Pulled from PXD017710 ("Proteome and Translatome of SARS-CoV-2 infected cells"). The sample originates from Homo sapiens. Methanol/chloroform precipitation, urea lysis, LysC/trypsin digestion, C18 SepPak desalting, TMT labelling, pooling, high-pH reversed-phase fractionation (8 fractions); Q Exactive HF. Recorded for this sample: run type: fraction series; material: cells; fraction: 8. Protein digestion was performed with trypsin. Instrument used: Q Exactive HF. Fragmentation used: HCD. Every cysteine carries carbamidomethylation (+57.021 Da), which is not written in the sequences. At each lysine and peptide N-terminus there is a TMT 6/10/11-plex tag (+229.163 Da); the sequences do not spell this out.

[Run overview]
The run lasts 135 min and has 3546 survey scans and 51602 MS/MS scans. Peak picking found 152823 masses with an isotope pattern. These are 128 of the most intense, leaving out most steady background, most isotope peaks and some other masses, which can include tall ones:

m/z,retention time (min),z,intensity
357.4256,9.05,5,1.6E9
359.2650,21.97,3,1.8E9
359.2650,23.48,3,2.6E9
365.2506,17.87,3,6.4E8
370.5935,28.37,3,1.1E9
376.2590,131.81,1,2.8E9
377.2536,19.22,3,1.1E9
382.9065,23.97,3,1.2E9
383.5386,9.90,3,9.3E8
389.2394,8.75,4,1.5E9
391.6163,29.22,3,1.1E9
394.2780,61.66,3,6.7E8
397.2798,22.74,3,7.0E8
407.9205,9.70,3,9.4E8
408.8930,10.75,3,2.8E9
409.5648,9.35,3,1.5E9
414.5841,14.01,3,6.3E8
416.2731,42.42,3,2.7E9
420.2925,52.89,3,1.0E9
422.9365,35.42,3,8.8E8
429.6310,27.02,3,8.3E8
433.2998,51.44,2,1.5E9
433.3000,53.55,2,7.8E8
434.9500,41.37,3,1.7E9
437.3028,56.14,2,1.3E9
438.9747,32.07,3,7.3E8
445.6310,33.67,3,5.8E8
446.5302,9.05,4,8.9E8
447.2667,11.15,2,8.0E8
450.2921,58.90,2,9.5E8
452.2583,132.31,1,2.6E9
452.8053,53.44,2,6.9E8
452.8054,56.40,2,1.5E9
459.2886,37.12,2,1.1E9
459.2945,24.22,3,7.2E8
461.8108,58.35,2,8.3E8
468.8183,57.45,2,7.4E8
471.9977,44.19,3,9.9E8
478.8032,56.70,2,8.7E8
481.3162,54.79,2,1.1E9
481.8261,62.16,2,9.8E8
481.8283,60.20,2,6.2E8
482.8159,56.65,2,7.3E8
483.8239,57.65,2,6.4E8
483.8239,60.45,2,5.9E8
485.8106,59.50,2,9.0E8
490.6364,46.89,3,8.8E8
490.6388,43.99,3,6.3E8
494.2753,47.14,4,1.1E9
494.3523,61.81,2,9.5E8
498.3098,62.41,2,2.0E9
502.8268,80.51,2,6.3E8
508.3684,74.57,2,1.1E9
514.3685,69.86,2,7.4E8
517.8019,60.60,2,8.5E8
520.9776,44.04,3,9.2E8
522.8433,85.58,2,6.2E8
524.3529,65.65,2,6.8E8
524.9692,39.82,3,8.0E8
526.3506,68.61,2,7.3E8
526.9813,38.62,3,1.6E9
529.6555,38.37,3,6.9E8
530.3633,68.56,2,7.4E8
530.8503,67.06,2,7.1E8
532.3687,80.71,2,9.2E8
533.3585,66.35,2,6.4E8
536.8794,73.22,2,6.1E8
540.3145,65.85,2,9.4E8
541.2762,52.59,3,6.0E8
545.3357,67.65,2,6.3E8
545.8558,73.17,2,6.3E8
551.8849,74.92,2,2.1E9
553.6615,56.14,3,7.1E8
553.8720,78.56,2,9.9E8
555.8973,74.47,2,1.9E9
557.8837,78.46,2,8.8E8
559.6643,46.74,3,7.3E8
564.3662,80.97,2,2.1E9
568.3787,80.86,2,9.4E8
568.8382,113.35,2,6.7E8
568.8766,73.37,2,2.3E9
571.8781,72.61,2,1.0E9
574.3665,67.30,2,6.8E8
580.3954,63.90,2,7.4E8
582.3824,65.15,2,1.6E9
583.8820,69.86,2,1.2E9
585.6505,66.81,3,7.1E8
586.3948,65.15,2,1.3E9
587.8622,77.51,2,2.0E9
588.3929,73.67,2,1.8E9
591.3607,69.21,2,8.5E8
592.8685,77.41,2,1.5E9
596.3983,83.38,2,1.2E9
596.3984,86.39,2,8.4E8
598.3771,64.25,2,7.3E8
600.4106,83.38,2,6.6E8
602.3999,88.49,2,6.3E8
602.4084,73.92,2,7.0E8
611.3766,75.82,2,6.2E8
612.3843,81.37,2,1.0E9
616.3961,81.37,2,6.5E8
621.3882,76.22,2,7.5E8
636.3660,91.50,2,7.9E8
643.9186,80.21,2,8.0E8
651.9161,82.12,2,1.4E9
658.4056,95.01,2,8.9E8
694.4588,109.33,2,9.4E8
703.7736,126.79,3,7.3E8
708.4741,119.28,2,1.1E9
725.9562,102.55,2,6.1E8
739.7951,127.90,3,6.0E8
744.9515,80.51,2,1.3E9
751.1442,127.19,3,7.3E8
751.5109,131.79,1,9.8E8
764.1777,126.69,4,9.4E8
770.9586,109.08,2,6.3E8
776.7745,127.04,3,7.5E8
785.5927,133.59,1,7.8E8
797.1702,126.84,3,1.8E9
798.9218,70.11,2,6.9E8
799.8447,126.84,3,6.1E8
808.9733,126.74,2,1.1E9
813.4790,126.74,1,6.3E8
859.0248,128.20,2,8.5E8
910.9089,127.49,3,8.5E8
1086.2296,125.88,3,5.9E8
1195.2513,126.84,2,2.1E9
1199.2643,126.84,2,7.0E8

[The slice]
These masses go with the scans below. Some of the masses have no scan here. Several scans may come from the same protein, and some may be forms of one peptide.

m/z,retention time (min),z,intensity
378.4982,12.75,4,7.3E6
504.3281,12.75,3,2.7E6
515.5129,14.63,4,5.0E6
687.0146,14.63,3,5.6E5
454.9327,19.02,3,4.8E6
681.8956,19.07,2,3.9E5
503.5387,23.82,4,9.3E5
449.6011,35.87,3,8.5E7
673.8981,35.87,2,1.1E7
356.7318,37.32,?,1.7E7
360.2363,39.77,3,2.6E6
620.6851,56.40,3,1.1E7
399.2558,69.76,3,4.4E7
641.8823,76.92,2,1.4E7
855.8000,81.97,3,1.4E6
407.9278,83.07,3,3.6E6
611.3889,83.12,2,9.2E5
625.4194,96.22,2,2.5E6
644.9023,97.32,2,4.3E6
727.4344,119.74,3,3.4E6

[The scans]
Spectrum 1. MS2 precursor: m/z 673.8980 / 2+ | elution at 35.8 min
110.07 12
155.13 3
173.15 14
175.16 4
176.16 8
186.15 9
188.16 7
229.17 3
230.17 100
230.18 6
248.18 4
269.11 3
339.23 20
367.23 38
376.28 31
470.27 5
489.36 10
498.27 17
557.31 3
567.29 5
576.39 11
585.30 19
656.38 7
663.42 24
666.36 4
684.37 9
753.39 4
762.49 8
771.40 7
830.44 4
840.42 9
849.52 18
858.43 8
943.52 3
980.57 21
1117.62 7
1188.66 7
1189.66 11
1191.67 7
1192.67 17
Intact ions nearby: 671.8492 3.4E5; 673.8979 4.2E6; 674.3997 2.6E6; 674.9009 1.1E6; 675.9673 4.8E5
Plausible peptides:
1. HMSVSSIK - 0.99
Fragment ions:
110.07 12 immonium H
155.13 3 ?
173.15 14 ?
175.16 4 ?
176.16 8 ?
186.15 9 ?
188.16 7 ?
229.17 3 ?
230.17 100 whole tag
230.18 6 ?
248.18 4 ?
269.11 3 ?
339.23 20 a1
367.23 38 b1
376.28 31 y1
470.27 5 a2
489.36 10 y2
498.27 17 b2
557.31 3 a3
567.29 5 b3-H2O
576.39 11 y3
585.30 19 b3
656.38 7 a4
663.42 24 y4
666.36 4 b4-H2O
684.37 9 b4
753.39 4 b5-H2O
762.49 8 y5
771.40 7 b5
830.44 4 a6
840.42 9 b6-H2O
849.52 18 y6
858.43 8 b6
943.52 3 ?
980.57 21 y7
1117.62 7 ?
1188.66 7 ?
1189.66 11 ?
1191.67 7 ?
1192.67 17 ?

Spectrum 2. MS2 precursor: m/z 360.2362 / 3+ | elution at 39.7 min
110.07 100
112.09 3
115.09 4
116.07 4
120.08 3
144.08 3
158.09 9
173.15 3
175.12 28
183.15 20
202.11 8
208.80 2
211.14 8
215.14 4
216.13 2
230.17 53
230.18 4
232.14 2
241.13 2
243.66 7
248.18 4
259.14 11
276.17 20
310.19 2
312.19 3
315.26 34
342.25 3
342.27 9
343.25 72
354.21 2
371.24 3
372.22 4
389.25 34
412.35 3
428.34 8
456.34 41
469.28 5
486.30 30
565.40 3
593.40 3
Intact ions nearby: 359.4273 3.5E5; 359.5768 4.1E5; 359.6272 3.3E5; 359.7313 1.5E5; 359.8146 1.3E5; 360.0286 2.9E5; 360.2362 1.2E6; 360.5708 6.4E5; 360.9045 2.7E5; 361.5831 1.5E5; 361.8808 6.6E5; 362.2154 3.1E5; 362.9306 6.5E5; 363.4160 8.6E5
Plausible peptides:
1. ILHPLTR - 0.99
Fragment ions:
110.07 100 immonium H
112.09 3 immonium R-NH3
115.09 4 ?
116.07 4 ?
120.08 3 ?
144.08 3 ?
158.09 9 y1-NH3
173.15 3 ?
175.12 28 y1
183.15 20 internal-PL-CO
202.11 8 ?
208.80 2 ?
211.14 8 internal-PL
215.14 4 internal-LT
216.13 2 ?
230.17 53 whole tag
230.18 4 ?
232.14 2 ?
241.13 2 ?
243.66 7 y4++
248.18 4 ?
259.14 11 y2-NH3
276.17 20 y2
310.19 2 ?
312.19 3 internal-PLT
315.26 34 a1
342.25 3 ?
342.27 9 ?
343.25 72 b1
354.21 2 ?
371.24 3 y3-H2O
372.22 4 y3-NH3
389.25 34 y3
412.35 3 ?
428.34 8 a2
456.34 41 b2
469.28 5 y4-NH3
486.30 30 y4
565.40 3 a3
593.40 3 b3

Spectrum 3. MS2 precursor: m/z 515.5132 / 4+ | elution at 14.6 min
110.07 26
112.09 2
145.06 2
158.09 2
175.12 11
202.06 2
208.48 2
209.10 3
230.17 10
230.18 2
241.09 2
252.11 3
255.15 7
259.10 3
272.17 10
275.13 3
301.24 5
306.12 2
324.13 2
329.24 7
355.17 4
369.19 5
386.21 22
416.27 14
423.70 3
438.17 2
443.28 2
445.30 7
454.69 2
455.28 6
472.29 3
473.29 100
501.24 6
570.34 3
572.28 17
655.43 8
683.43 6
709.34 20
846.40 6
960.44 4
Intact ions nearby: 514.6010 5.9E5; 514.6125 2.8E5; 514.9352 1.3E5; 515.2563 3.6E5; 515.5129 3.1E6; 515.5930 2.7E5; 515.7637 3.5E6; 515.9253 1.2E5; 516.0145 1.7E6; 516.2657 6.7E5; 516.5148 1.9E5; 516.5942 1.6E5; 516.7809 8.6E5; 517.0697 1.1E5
Plausible peptides:
1. VSGPLSGNSANHHADNPR - 0.99
Fragment ions:
110.07 26 immonium H
112.09 2 immonium R-NH3
145.06 2 internal-SG
158.09 2 y1-NH3
175.12 11 y1
202.06 2 ?
208.48 2 ?
209.10 3 internal-HA
230.17 10 whole tag
230.18 2 ?
241.09 2 internal-SGN-H2O
252.11 3 internal-NH
255.15 7 y2-NH3
259.10 3 internal-SGN
272.17 10 y2
275.13 3 internal-HH
301.24 5 a1
306.12 2 ?
324.13 2 internal-HAD
329.24 7 b1
355.17 4 y6++
369.19 5 y3-NH3
386.21 22 y3
416.27 14 b2
423.70 3 y7++
438.17 2 internal-HADN
443.28 2 ?
445.30 7 a3
454.69 2 ?
455.28 6 b3-H2O
472.29 3 ?
473.29 100 b3
501.24 6 y4
570.34 3 b4
572.28 17 y5
655.43 8 a5
683.43 6 b5
709.34 20 y6
846.40 6 y7
960.44 4 y8

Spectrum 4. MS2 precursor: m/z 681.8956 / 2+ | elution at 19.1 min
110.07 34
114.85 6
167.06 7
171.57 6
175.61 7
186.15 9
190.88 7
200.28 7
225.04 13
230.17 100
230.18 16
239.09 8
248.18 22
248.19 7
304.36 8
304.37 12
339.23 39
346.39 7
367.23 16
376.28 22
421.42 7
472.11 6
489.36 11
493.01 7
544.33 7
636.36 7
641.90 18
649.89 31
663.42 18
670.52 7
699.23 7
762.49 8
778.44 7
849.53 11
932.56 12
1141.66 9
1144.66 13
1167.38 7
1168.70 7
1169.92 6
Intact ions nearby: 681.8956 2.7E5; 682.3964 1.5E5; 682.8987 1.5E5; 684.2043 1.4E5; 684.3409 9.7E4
Relative to scan 1, the neutral mass is about 16.00 Da heavier. Recurring here: scan 1's b1, y1, y2, y4, y5 and y6.
Plausible peptides:
1. HM[+15.9949]SVSSIK - 0.99
Fragment ions:
110.07 34 immonium H
114.85 6 ?
167.06 7 ?
171.57 6 ?
175.61 7 ?
186.15 9 ?
190.88 7 ?
200.28 7 ?
225.04 13 ?
230.17 100 whole tag
230.18 16 ?
239.09 8 ?
248.18 22 ?
248.19 7 ?
304.36 8 ?
304.37 12 ?
339.23 39 a1
346.39 7 ?
367.23 16 b1
376.28 22 y1
421.42 7 ?
472.11 6 ?
489.36 11 y2
493.01 7 ?
544.33 7 ?
636.36 7 b4-CH4SO
641.90 18 ?
649.89 31 prec-CH4SO++
663.42 18 y4
670.52 7 ?
699.23 7 ?
762.49 8 y5
778.44 7 ?
849.53 11 y6
932.56 12 y7-CH4SO
1141.66 9 ?
1144.66 13 ?
1167.38 7 ?
1168.70 7 ?
1169.92 6 ?

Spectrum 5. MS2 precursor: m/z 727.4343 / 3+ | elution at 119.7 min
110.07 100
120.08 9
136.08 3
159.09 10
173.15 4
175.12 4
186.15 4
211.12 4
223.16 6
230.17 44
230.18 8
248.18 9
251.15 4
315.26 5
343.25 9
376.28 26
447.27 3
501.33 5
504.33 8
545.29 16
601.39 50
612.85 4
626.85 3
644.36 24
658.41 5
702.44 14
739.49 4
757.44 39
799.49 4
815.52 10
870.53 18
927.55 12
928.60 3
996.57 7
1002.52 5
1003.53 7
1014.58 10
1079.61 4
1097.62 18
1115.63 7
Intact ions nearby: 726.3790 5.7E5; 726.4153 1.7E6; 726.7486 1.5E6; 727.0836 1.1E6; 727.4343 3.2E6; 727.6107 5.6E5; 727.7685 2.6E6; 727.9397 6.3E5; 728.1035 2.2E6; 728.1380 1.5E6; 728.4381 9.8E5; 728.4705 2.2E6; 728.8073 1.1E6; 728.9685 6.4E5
Plausible peptides:
1. WEVLIGSTHILTPQK - 0.99
Fragment ions:
110.07 100 immonium H
120.08 9 ?
136.08 3 ?
159.09 10 immonium W
173.15 4 ?
175.12 4 ?
186.15 4 ?
211.12 4 ?
223.16 6 internal-HI-CO
230.17 44 whole tag
230.18 8 ?
248.18 9 ?
251.15 4 internal-HI
315.26 5 ?
343.25 9 ?
376.28 26 y1
447.27 3 ?
501.33 5 ?
504.33 8 y2
545.29 16 b2
601.39 50 y3
612.85 4 ?
626.85 3 b9++
644.36 24 b3
658.41 5 ?
702.44 14 y4
739.49 4 ?
757.44 39 b4
799.49 4 ?
815.52 10 y5
870.53 18 b5
927.55 12 b6
928.60 3 y6
996.57 7 b7-H2O
1002.52 5 ?
1003.53 7 ?
1014.58 10 b7
1079.61 4 ?
1097.62 18 b8-H2O
1115.63 7 b8

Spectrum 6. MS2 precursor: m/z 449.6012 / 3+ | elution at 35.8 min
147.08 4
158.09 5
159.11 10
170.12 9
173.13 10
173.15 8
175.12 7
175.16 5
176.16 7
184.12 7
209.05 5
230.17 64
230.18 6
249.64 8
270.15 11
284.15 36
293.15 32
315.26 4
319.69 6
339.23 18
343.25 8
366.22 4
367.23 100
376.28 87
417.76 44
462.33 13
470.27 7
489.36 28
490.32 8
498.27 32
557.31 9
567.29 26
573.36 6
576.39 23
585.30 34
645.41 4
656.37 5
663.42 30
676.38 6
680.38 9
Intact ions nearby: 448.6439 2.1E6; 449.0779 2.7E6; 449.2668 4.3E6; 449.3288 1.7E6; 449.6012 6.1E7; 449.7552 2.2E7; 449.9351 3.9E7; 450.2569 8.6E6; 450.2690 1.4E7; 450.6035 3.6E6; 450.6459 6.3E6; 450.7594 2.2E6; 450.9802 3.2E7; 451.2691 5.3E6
Same neutral mass as scan 1, in a different charge state and at about the same time. The peaks in common include that scan's b1, b2, b3, y1, y2, y3 and y4.
Plausible peptides:
1. HMSVSSIK - 0.99
Fragment ions:
147.08 4 ?
158.09 5 ?
159.11 10 ?
170.12 9 ?
173.13 10 ?
173.15 8 ?
175.12 7 ?
175.16 5 ?
176.16 7 ?
184.12 7 b1++
209.05 5 ?
230.17 64 whole tag
230.18 6 ?
249.64 8 b2++
270.15 11 ?
284.15 36 b3-H2O++
293.15 32 b3++
315.26 4 ?
319.69 6 ?
339.23 18 a1
343.25 8 ?
366.22 4 ?
367.23 100 b1
376.28 87 y1
417.76 44 ?
462.33 13 ?
470.27 7 a2
489.36 28 y2
490.32 8 ?
498.27 32 b2
557.31 9 a3
567.29 26 b3-H2O
573.36 6 ?
576.39 23 y3
585.30 34 b3
645.41 4 y4-H2O
656.37 5 ?
663.42 30 y4
676.38 6 ?
680.38 9 ?

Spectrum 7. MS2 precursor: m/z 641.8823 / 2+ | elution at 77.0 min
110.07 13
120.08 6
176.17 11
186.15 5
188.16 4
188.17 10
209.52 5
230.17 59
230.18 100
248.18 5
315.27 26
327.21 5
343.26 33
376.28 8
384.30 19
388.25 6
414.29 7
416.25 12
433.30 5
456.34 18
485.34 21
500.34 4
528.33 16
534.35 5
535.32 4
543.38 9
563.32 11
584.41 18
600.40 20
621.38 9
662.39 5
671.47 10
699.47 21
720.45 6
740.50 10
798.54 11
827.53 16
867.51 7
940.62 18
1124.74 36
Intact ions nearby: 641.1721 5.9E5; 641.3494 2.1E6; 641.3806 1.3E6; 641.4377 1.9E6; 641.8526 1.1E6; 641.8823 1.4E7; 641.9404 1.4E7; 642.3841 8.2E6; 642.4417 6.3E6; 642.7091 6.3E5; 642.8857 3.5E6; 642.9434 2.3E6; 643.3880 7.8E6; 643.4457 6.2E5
Plausible peptides:
1. WFVSTGK - 0.90
Fragment ions:
110.07 13 ?
120.08 6 immonium F
176.17 11 ?
186.15 5 ?
188.16 4 ?
188.17 10 ?
209.52 5 ?
230.17 59 whole tag
230.18 100 ?
248.18 5 ?
315.27 26 ?
327.21 5 ?
343.26 33 ?
376.28 8 y1
384.30 19 ?
388.25 6 a1
414.29 7 ?
416.25 12 b1
433.30 5 y2
456.34 18 ?
485.34 21 ?
500.34 4 ?
528.33 16 ?
534.35 5 y3
535.32 4 a2
543.38 9 ?
563.32 11 b2
584.41 18 ?
600.40 20 ?
621.38 9 y4
662.39 5 b3
671.47 10 ?
699.47 21 ?
720.45 6 y5
740.50 10 ?
798.54 11 ?
827.53 16 ?
867.51 7 y6
940.62 18 ?
1124.74 36 ?

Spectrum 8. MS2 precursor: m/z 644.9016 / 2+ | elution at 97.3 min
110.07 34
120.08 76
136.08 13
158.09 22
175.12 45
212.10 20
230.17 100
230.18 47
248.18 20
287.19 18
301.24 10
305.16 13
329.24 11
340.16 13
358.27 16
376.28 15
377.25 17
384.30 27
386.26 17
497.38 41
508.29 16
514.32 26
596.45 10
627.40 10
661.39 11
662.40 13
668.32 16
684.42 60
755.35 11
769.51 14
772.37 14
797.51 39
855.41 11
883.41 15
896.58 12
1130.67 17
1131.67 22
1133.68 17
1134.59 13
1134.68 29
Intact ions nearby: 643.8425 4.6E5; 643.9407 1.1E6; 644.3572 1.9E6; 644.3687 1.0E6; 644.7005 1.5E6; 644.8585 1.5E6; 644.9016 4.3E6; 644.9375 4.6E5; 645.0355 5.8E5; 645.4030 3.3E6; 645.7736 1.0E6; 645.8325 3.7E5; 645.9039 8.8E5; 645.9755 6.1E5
Plausible peptides:
1. GVQLGLVAFR - 0.99
Fragment ions:
110.07 34 ?
120.08 76 immonium F
136.08 13 ?
158.09 22 y1-NH3
175.12 45 y1
212.10 20 ?
230.17 100 whole tag
230.18 47 ?
248.18 20 ?
287.19 18 b1
301.24 10 ?
305.16 13 y2-NH3
329.24 11 ?
340.16 13 ?
358.27 16 a2
376.28 15 ?
377.25 17 ?
384.30 27 ?
386.26 17 b2
497.38 41 ?
508.29 16 ?
514.32 26 b3
596.45 10 ?
627.40 10 b4
661.39 11 ?
662.40 13 y6
668.32 16 ?
684.42 60 b5
755.35 11 ?
769.51 14 a6
772.37 14 ?
797.51 39 b6
855.41 11 ?
883.41 15 ?
896.58 12 b7
1130.67 17 ?
1131.67 22 ?
1133.68 17 ?
1134.59 13 ?
1134.68 29 ?

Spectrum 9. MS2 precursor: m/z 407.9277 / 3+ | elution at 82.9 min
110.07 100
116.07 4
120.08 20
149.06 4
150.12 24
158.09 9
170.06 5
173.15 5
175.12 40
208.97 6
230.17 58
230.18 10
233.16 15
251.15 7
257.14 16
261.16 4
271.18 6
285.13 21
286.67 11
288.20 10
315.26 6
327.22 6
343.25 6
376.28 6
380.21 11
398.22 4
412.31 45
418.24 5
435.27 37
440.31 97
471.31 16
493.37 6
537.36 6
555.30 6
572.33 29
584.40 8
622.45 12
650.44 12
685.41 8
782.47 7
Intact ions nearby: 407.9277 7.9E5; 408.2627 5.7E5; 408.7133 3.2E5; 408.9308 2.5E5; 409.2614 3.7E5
Plausible peptides:
1. PLPLHFLR - 0.90
Fragment ions:
110.07 100 immonium H
116.07 4 ?
120.08 20 immonium F
149.06 4 ?
150.12 24 ?
158.09 9 y1-NH3
170.06 5 ?
173.15 5 ?
175.12 40 y1
208.97 6 ?
230.17 58 whole tag
230.18 10 ?
233.16 15 internal-FL-CO
251.15 7 internal-LH
257.14 16 internal-HF-CO
261.16 4 internal-FL
271.18 6 y2-NH3
285.13 21 internal-HF
286.67 11 y4++
288.20 10 y2
315.26 6 ?
327.22 6 b1
343.25 6 ?
376.28 6 ?
380.21 11 ?
398.22 4 internal-LHF
412.31 45 a2
418.24 5 y3-NH3
435.27 37 y3
440.31 97 b2
471.31 16 ?
493.37 6 ?
537.36 6 b3
555.30 6 y4-NH3
572.33 29 y4
584.40 8 ?
622.45 12 a4
650.44 12 b4
685.41 8 y5
782.47 7 y6

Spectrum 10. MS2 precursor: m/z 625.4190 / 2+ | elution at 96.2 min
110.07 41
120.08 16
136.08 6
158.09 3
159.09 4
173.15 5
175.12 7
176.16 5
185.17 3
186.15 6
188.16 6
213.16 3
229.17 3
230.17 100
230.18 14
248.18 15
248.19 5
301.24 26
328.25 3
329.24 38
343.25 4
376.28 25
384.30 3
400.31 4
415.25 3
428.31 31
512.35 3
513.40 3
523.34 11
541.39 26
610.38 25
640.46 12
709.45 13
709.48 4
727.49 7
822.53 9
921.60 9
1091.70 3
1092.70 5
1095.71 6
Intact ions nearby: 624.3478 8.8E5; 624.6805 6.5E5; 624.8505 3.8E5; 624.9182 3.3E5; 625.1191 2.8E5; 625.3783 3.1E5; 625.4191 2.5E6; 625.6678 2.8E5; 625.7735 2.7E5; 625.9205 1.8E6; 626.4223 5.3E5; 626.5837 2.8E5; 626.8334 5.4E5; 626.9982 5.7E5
Plausible peptides:
1. VVLVSFK - 0.99
Fragment ions:
110.07 41 ?
120.08 16 immonium F
136.08 6 ?
158.09 3 ?
159.09 4 ?
173.15 5 ?
175.12 7 ?
176.16 5 ?
185.17 3 internal-VL-CO
186.15 6 ?
188.16 6 ?
213.16 3 internal-VL
229.17 3 ?
230.17 100 whole tag
230.18 14 ?
248.18 15 ?
248.19 5 ?
301.24 26 a1
328.25 3 ?
329.24 38 b1
343.25 4 ?
376.28 25 y1
384.30 3 ?
400.31 4 a2
415.25 3 ?
428.31 31 b2
512.35 3 ?
513.40 3 a3
523.34 11 y2
541.39 26 b3
610.38 25 y3
640.46 12 b4
709.45 13 y4
709.48 4 b5-H2O
727.49 7 b5
822.53 9 y5
921.60 9 y6
1091.70 3 ?
1092.70 5 ?
1095.71 6 ?

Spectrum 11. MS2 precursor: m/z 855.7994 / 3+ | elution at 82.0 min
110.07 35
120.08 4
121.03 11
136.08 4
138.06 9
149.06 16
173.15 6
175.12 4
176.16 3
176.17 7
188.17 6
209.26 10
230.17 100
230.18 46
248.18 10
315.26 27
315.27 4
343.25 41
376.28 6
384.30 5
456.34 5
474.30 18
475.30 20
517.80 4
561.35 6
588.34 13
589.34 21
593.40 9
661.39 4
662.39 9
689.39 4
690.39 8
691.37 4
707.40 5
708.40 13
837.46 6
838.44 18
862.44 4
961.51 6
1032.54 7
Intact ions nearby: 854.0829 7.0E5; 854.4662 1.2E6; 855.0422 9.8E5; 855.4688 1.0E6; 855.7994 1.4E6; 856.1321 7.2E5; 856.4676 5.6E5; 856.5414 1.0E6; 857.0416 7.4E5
Plausible peptides:
1. LIHPTENITFHAVSSVVNNSR picked at isotope +1 - 0.90
Fragment ions:
110.07 35 immonium H
120.08 4 immonium F
121.03 11 ?
136.08 4 ?
138.06 9 ?
149.06 16 ?
173.15 6 ?
175.12 4 y1
176.16 3 ?
176.17 7 ?
188.17 6 ?
209.26 10 ?
230.17 100 whole tag
230.18 46 ?
248.18 10 ?
315.26 27 a1
315.27 4 ?
343.25 41 b1
376.28 6 ?
384.30 5 ?
456.34 5 b2
474.30 18 ?
475.30 20 ?
517.80 4 b7++
561.35 6 ?
588.34 13 ?
589.34 21 ?
593.40 9 b3
661.39 4 ?
662.39 9 ?
689.39 4 b10-H2O++
690.39 8 ?
691.37 4 ?
707.40 5 ?
708.40 13 ?
837.46 6 ?
838.44 18 ?
862.44 4 y8
961.51 6 y9
1032.54 7 y10

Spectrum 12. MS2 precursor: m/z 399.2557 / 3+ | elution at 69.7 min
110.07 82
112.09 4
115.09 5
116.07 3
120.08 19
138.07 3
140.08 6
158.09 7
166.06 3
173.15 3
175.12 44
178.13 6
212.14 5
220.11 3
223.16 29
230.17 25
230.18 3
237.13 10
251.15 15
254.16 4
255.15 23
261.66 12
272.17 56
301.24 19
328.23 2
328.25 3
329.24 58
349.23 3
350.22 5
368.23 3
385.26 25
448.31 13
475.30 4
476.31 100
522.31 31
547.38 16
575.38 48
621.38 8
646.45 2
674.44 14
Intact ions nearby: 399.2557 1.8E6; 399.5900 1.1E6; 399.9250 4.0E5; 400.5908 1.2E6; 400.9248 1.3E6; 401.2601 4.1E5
Plausible peptides:
1. VFVVHIPR - 0.99
Fragment ions:
110.07 82 immonium H
112.09 4 immonium R-NH3
115.09 5 ?
116.07 3 ?
120.08 19 immonium F
138.07 3 ?
140.08 6 ?
158.09 7 y1-NH3
166.06 3 ?
173.15 3 ?
175.12 44 y1
178.13 6 ?
212.14 5 ?
220.11 3 ?
223.16 29 internal-HI-CO
230.17 25 whole tag
230.18 3 ?
237.13 10 internal-VH
251.15 15 internal-HI
254.16 4 y2-H2O
255.15 23 y2-NH3
261.66 12 y4++
272.17 56 y2
301.24 19 a1
328.23 2 ?
328.25 3 ?
329.24 58 b1
349.23 3 ?
350.22 5 internal-VHI
368.23 3 y3-NH3
385.26 25 y3
448.31 13 a2
475.30 4 ?
476.31 100 b2
522.31 31 y4
547.38 16 a3
575.38 48 b3
621.38 8 y5
646.45 2 a4
674.44 14 b4

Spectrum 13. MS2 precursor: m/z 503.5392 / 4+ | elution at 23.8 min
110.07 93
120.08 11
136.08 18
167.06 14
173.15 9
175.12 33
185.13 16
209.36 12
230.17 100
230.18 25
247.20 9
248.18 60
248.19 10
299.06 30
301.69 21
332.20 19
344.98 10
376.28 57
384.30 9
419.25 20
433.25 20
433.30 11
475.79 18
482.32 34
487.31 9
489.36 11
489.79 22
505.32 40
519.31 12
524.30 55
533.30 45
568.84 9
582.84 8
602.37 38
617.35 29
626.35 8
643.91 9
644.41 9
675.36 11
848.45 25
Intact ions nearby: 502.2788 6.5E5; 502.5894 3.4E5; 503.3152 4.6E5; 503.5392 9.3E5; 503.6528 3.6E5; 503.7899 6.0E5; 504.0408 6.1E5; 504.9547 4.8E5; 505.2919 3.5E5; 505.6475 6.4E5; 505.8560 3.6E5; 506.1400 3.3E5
Plausible peptides:
1. RPHGSTLSVSASPEK - 0.99
Fragment ions:
110.07 93 immonium H
120.08 11 ?
136.08 18 ?
167.06 14 ?
173.15 9 ?
175.12 33 ?
185.13 16 ?
209.36 12 ?
230.17 100 whole tag
230.18 25 ?
247.20 9 ?
248.18 60 ?
248.19 10 ?
299.06 30 ?
301.69 21 y3++
332.20 19 ?
344.98 10 ?
376.28 57 y1
384.30 9 ?
419.25 20 ?
433.25 20 b6++
433.30 11 ?
475.79 18 ?
482.32 34 ?
487.31 9 y2-H2O
489.36 11 ?
489.79 22 b7++
505.32 40 y2
519.31 12 ?
524.30 55 b8-H2O++
533.30 45 b8++
568.84 9 ?
582.84 8 b9++
602.37 38 y3
617.35 29 b10-H2O++
626.35 8 b10++
643.91 9 ?
644.41 9 ?
675.36 11 ?
848.45 25 b6-NH3

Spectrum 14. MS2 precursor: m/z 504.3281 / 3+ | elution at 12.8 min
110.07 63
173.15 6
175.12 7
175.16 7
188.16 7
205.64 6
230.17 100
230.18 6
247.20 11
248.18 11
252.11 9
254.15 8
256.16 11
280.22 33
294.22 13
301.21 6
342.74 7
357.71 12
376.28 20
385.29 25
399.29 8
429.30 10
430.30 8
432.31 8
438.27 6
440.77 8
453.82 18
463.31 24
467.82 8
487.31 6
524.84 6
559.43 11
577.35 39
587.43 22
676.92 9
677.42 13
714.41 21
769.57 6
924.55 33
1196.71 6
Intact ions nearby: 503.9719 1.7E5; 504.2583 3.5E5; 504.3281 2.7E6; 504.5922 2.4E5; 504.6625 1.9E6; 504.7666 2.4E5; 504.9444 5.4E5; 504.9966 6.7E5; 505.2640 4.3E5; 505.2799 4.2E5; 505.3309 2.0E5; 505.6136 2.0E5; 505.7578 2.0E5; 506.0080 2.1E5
Plausible peptides:
1. KPIHNSK - 0.99
Fragment ions:
110.07 63 immonium H
173.15 6 ?
175.12 7 ?
175.16 7 ?
188.16 7 ?
205.64 6 ?
230.17 100 whole tag
230.18 6 ?
247.20 11 ?
248.18 11 ?
252.11 9 internal-HN
254.15 8 ?
256.16 11 ?
280.22 33 ?
294.22 13 b1++
301.21 6 ?
342.74 7 b2++
357.71 12 y4++
376.28 20 y1
385.29 25 ?
399.29 8 b3++
429.30 10 ?
430.30 8 ?
432.31 8 ?
438.27 6 ?
440.77 8 ?
453.82 18 ?
463.31 24 y2
467.82 8 b4++
487.31 6 ?
524.84 6 b5++
559.43 11 a1
577.35 39 y3
587.43 22 b1
676.92 9 ?
677.42 13 ?
714.41 21 y4
769.57 6 a3
924.55 33 y6
1196.71 6 ?

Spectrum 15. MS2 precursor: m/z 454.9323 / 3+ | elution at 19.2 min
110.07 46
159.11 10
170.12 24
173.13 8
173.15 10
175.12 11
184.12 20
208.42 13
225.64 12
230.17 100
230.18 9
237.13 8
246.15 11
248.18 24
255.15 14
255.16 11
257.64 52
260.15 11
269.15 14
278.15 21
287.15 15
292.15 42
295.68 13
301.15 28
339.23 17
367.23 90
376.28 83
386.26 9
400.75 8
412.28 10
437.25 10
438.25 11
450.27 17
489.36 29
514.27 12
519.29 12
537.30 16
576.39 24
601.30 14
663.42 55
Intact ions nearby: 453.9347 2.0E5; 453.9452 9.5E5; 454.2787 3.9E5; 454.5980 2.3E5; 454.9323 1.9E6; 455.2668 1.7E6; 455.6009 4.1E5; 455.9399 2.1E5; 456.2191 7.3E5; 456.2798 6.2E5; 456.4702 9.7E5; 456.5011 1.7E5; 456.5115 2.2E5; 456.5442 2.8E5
The same neutral mass as scan 4, in a different charge state and at about the same time. Shared peaks include scan 4's b1, y1, y2 and y4.
Plausible peptides:
1. HM[+15.9949]SVSSIK - 0.99
Fragment ions:
110.07 46 immonium H
159.11 10 ?
170.12 24 ?
173.13 8 ?
173.15 10 ?
175.12 11 ?
184.12 20 b1++
208.42 13 ?
225.64 12 ?
230.17 100 whole tag
230.18 9 ?
237.13 8 ?
246.15 11 ?
248.18 24 ?
255.15 14 ?
255.16 11 ?
257.64 52 b2++
260.15 11 ?
269.15 14 ?
278.15 21 ?
287.15 15 ?
292.15 42 b3-H2O++
295.68 13 ?
301.15 28 b3++
339.23 17 a1
367.23 90 b1
376.28 83 y1
386.26 9 ?
400.75 8 ?
412.28 10 ?
437.25 10 ?
438.25 11 ?
450.27 17 b2-CH4SO
489.36 29 y2
514.27 12 b2
519.29 12 ?
537.30 16 b3-CH4SO
576.39 24 y3
601.30 14 b3
663.42 55 y4

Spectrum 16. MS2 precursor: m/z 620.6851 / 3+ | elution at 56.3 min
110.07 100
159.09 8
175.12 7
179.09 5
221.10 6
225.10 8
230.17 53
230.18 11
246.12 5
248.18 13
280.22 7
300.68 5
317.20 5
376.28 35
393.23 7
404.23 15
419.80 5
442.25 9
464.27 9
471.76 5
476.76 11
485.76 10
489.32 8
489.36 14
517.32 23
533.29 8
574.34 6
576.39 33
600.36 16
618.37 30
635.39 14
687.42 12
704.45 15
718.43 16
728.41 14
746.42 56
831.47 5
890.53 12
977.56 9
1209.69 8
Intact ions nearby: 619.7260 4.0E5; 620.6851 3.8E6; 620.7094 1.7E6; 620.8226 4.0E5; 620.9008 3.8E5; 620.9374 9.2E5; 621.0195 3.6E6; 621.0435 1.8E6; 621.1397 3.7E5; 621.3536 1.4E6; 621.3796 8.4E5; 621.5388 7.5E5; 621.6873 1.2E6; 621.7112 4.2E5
Plausible peptides:
1. SSLTQHSWQSLK - 0.99
Fragment ions:
110.07 100 immonium H
159.09 8 immonium W
175.12 7 ?
179.09 5 ?
221.10 6 ?
225.10 8 internal-HS
230.17 53 whole tag
230.18 11 ?
246.12 5 ?
248.18 13 ?
280.22 7 ?
300.68 5 ?
317.20 5 b1
376.28 35 y1
393.23 7 ?
404.23 15 b2
419.80 5 ?
442.25 9 b6++
464.27 9 ?
471.76 5 ?
476.76 11 b7-H2O++
485.76 10 b7++
489.32 8 a3
489.36 14 y2
517.32 23 b3
533.29 8 ?
574.34 6 ?
576.39 33 y3
600.36 16 b4-H2O
618.37 30 b4
635.39 14 ?
687.42 12 y4-NH3
704.45 15 y4
718.43 16 a5
728.41 14 b5-H2O
746.42 56 b5
831.47 5 ?
890.53 12 y5
977.56 9 y6
1209.69 8 ?

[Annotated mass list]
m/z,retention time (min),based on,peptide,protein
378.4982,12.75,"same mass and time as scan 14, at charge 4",KPIHNSK,SRFBP1
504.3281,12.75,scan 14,KPIHNSK,SRFBP1
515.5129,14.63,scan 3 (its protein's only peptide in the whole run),VSGPLSGNSANHHADNPR,NIPBL (rests on one peptide)
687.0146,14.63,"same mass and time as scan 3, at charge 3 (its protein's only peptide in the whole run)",VSGPLSGNSANHHADNPR,NIPBL (rests on one peptide)
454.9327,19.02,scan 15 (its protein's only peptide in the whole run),HM[+15.9949]SVSSIK,RPA2 (rests on one peptide)
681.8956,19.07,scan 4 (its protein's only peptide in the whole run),HM[+15.9949]SVSSIK,RPA2 (rests on one peptide)
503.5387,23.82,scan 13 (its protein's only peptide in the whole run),RPHGSTLSVSASPEK,USP6NL (rests on one peptide)
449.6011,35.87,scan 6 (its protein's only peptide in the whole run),HMSVSSIK,RPA2 (rests on one peptide)
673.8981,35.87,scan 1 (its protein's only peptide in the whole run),HMSVSSIK,RPA2 (rests on one peptide)
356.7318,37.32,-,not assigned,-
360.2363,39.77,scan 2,ILHPLTR,DST
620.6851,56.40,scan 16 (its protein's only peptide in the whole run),SSLTQHSWQSLK,TERF2IP (rests on one peptide)
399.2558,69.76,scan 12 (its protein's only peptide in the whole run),VFVVHIPR,CDKN2A (rests on one peptide)
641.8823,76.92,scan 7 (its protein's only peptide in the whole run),WFVSTGK,TLE3 (or a close relative) (rests on one peptide)
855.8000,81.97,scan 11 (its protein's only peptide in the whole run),LIHPTENITFHAVSSVVNNSR picked at isotope +1,HMCES (rests on one peptide)
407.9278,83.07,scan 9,PLPLHFLR,-
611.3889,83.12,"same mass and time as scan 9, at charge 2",PLPLHFLR,-
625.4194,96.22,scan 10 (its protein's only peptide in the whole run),VVLVSFK,CPTP (rests on one peptide)
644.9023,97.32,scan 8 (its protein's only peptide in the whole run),GVQLGLVAFR,BCS1L (rests on one peptide)
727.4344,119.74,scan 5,WEVLIGSTHILTPQK,STXBP1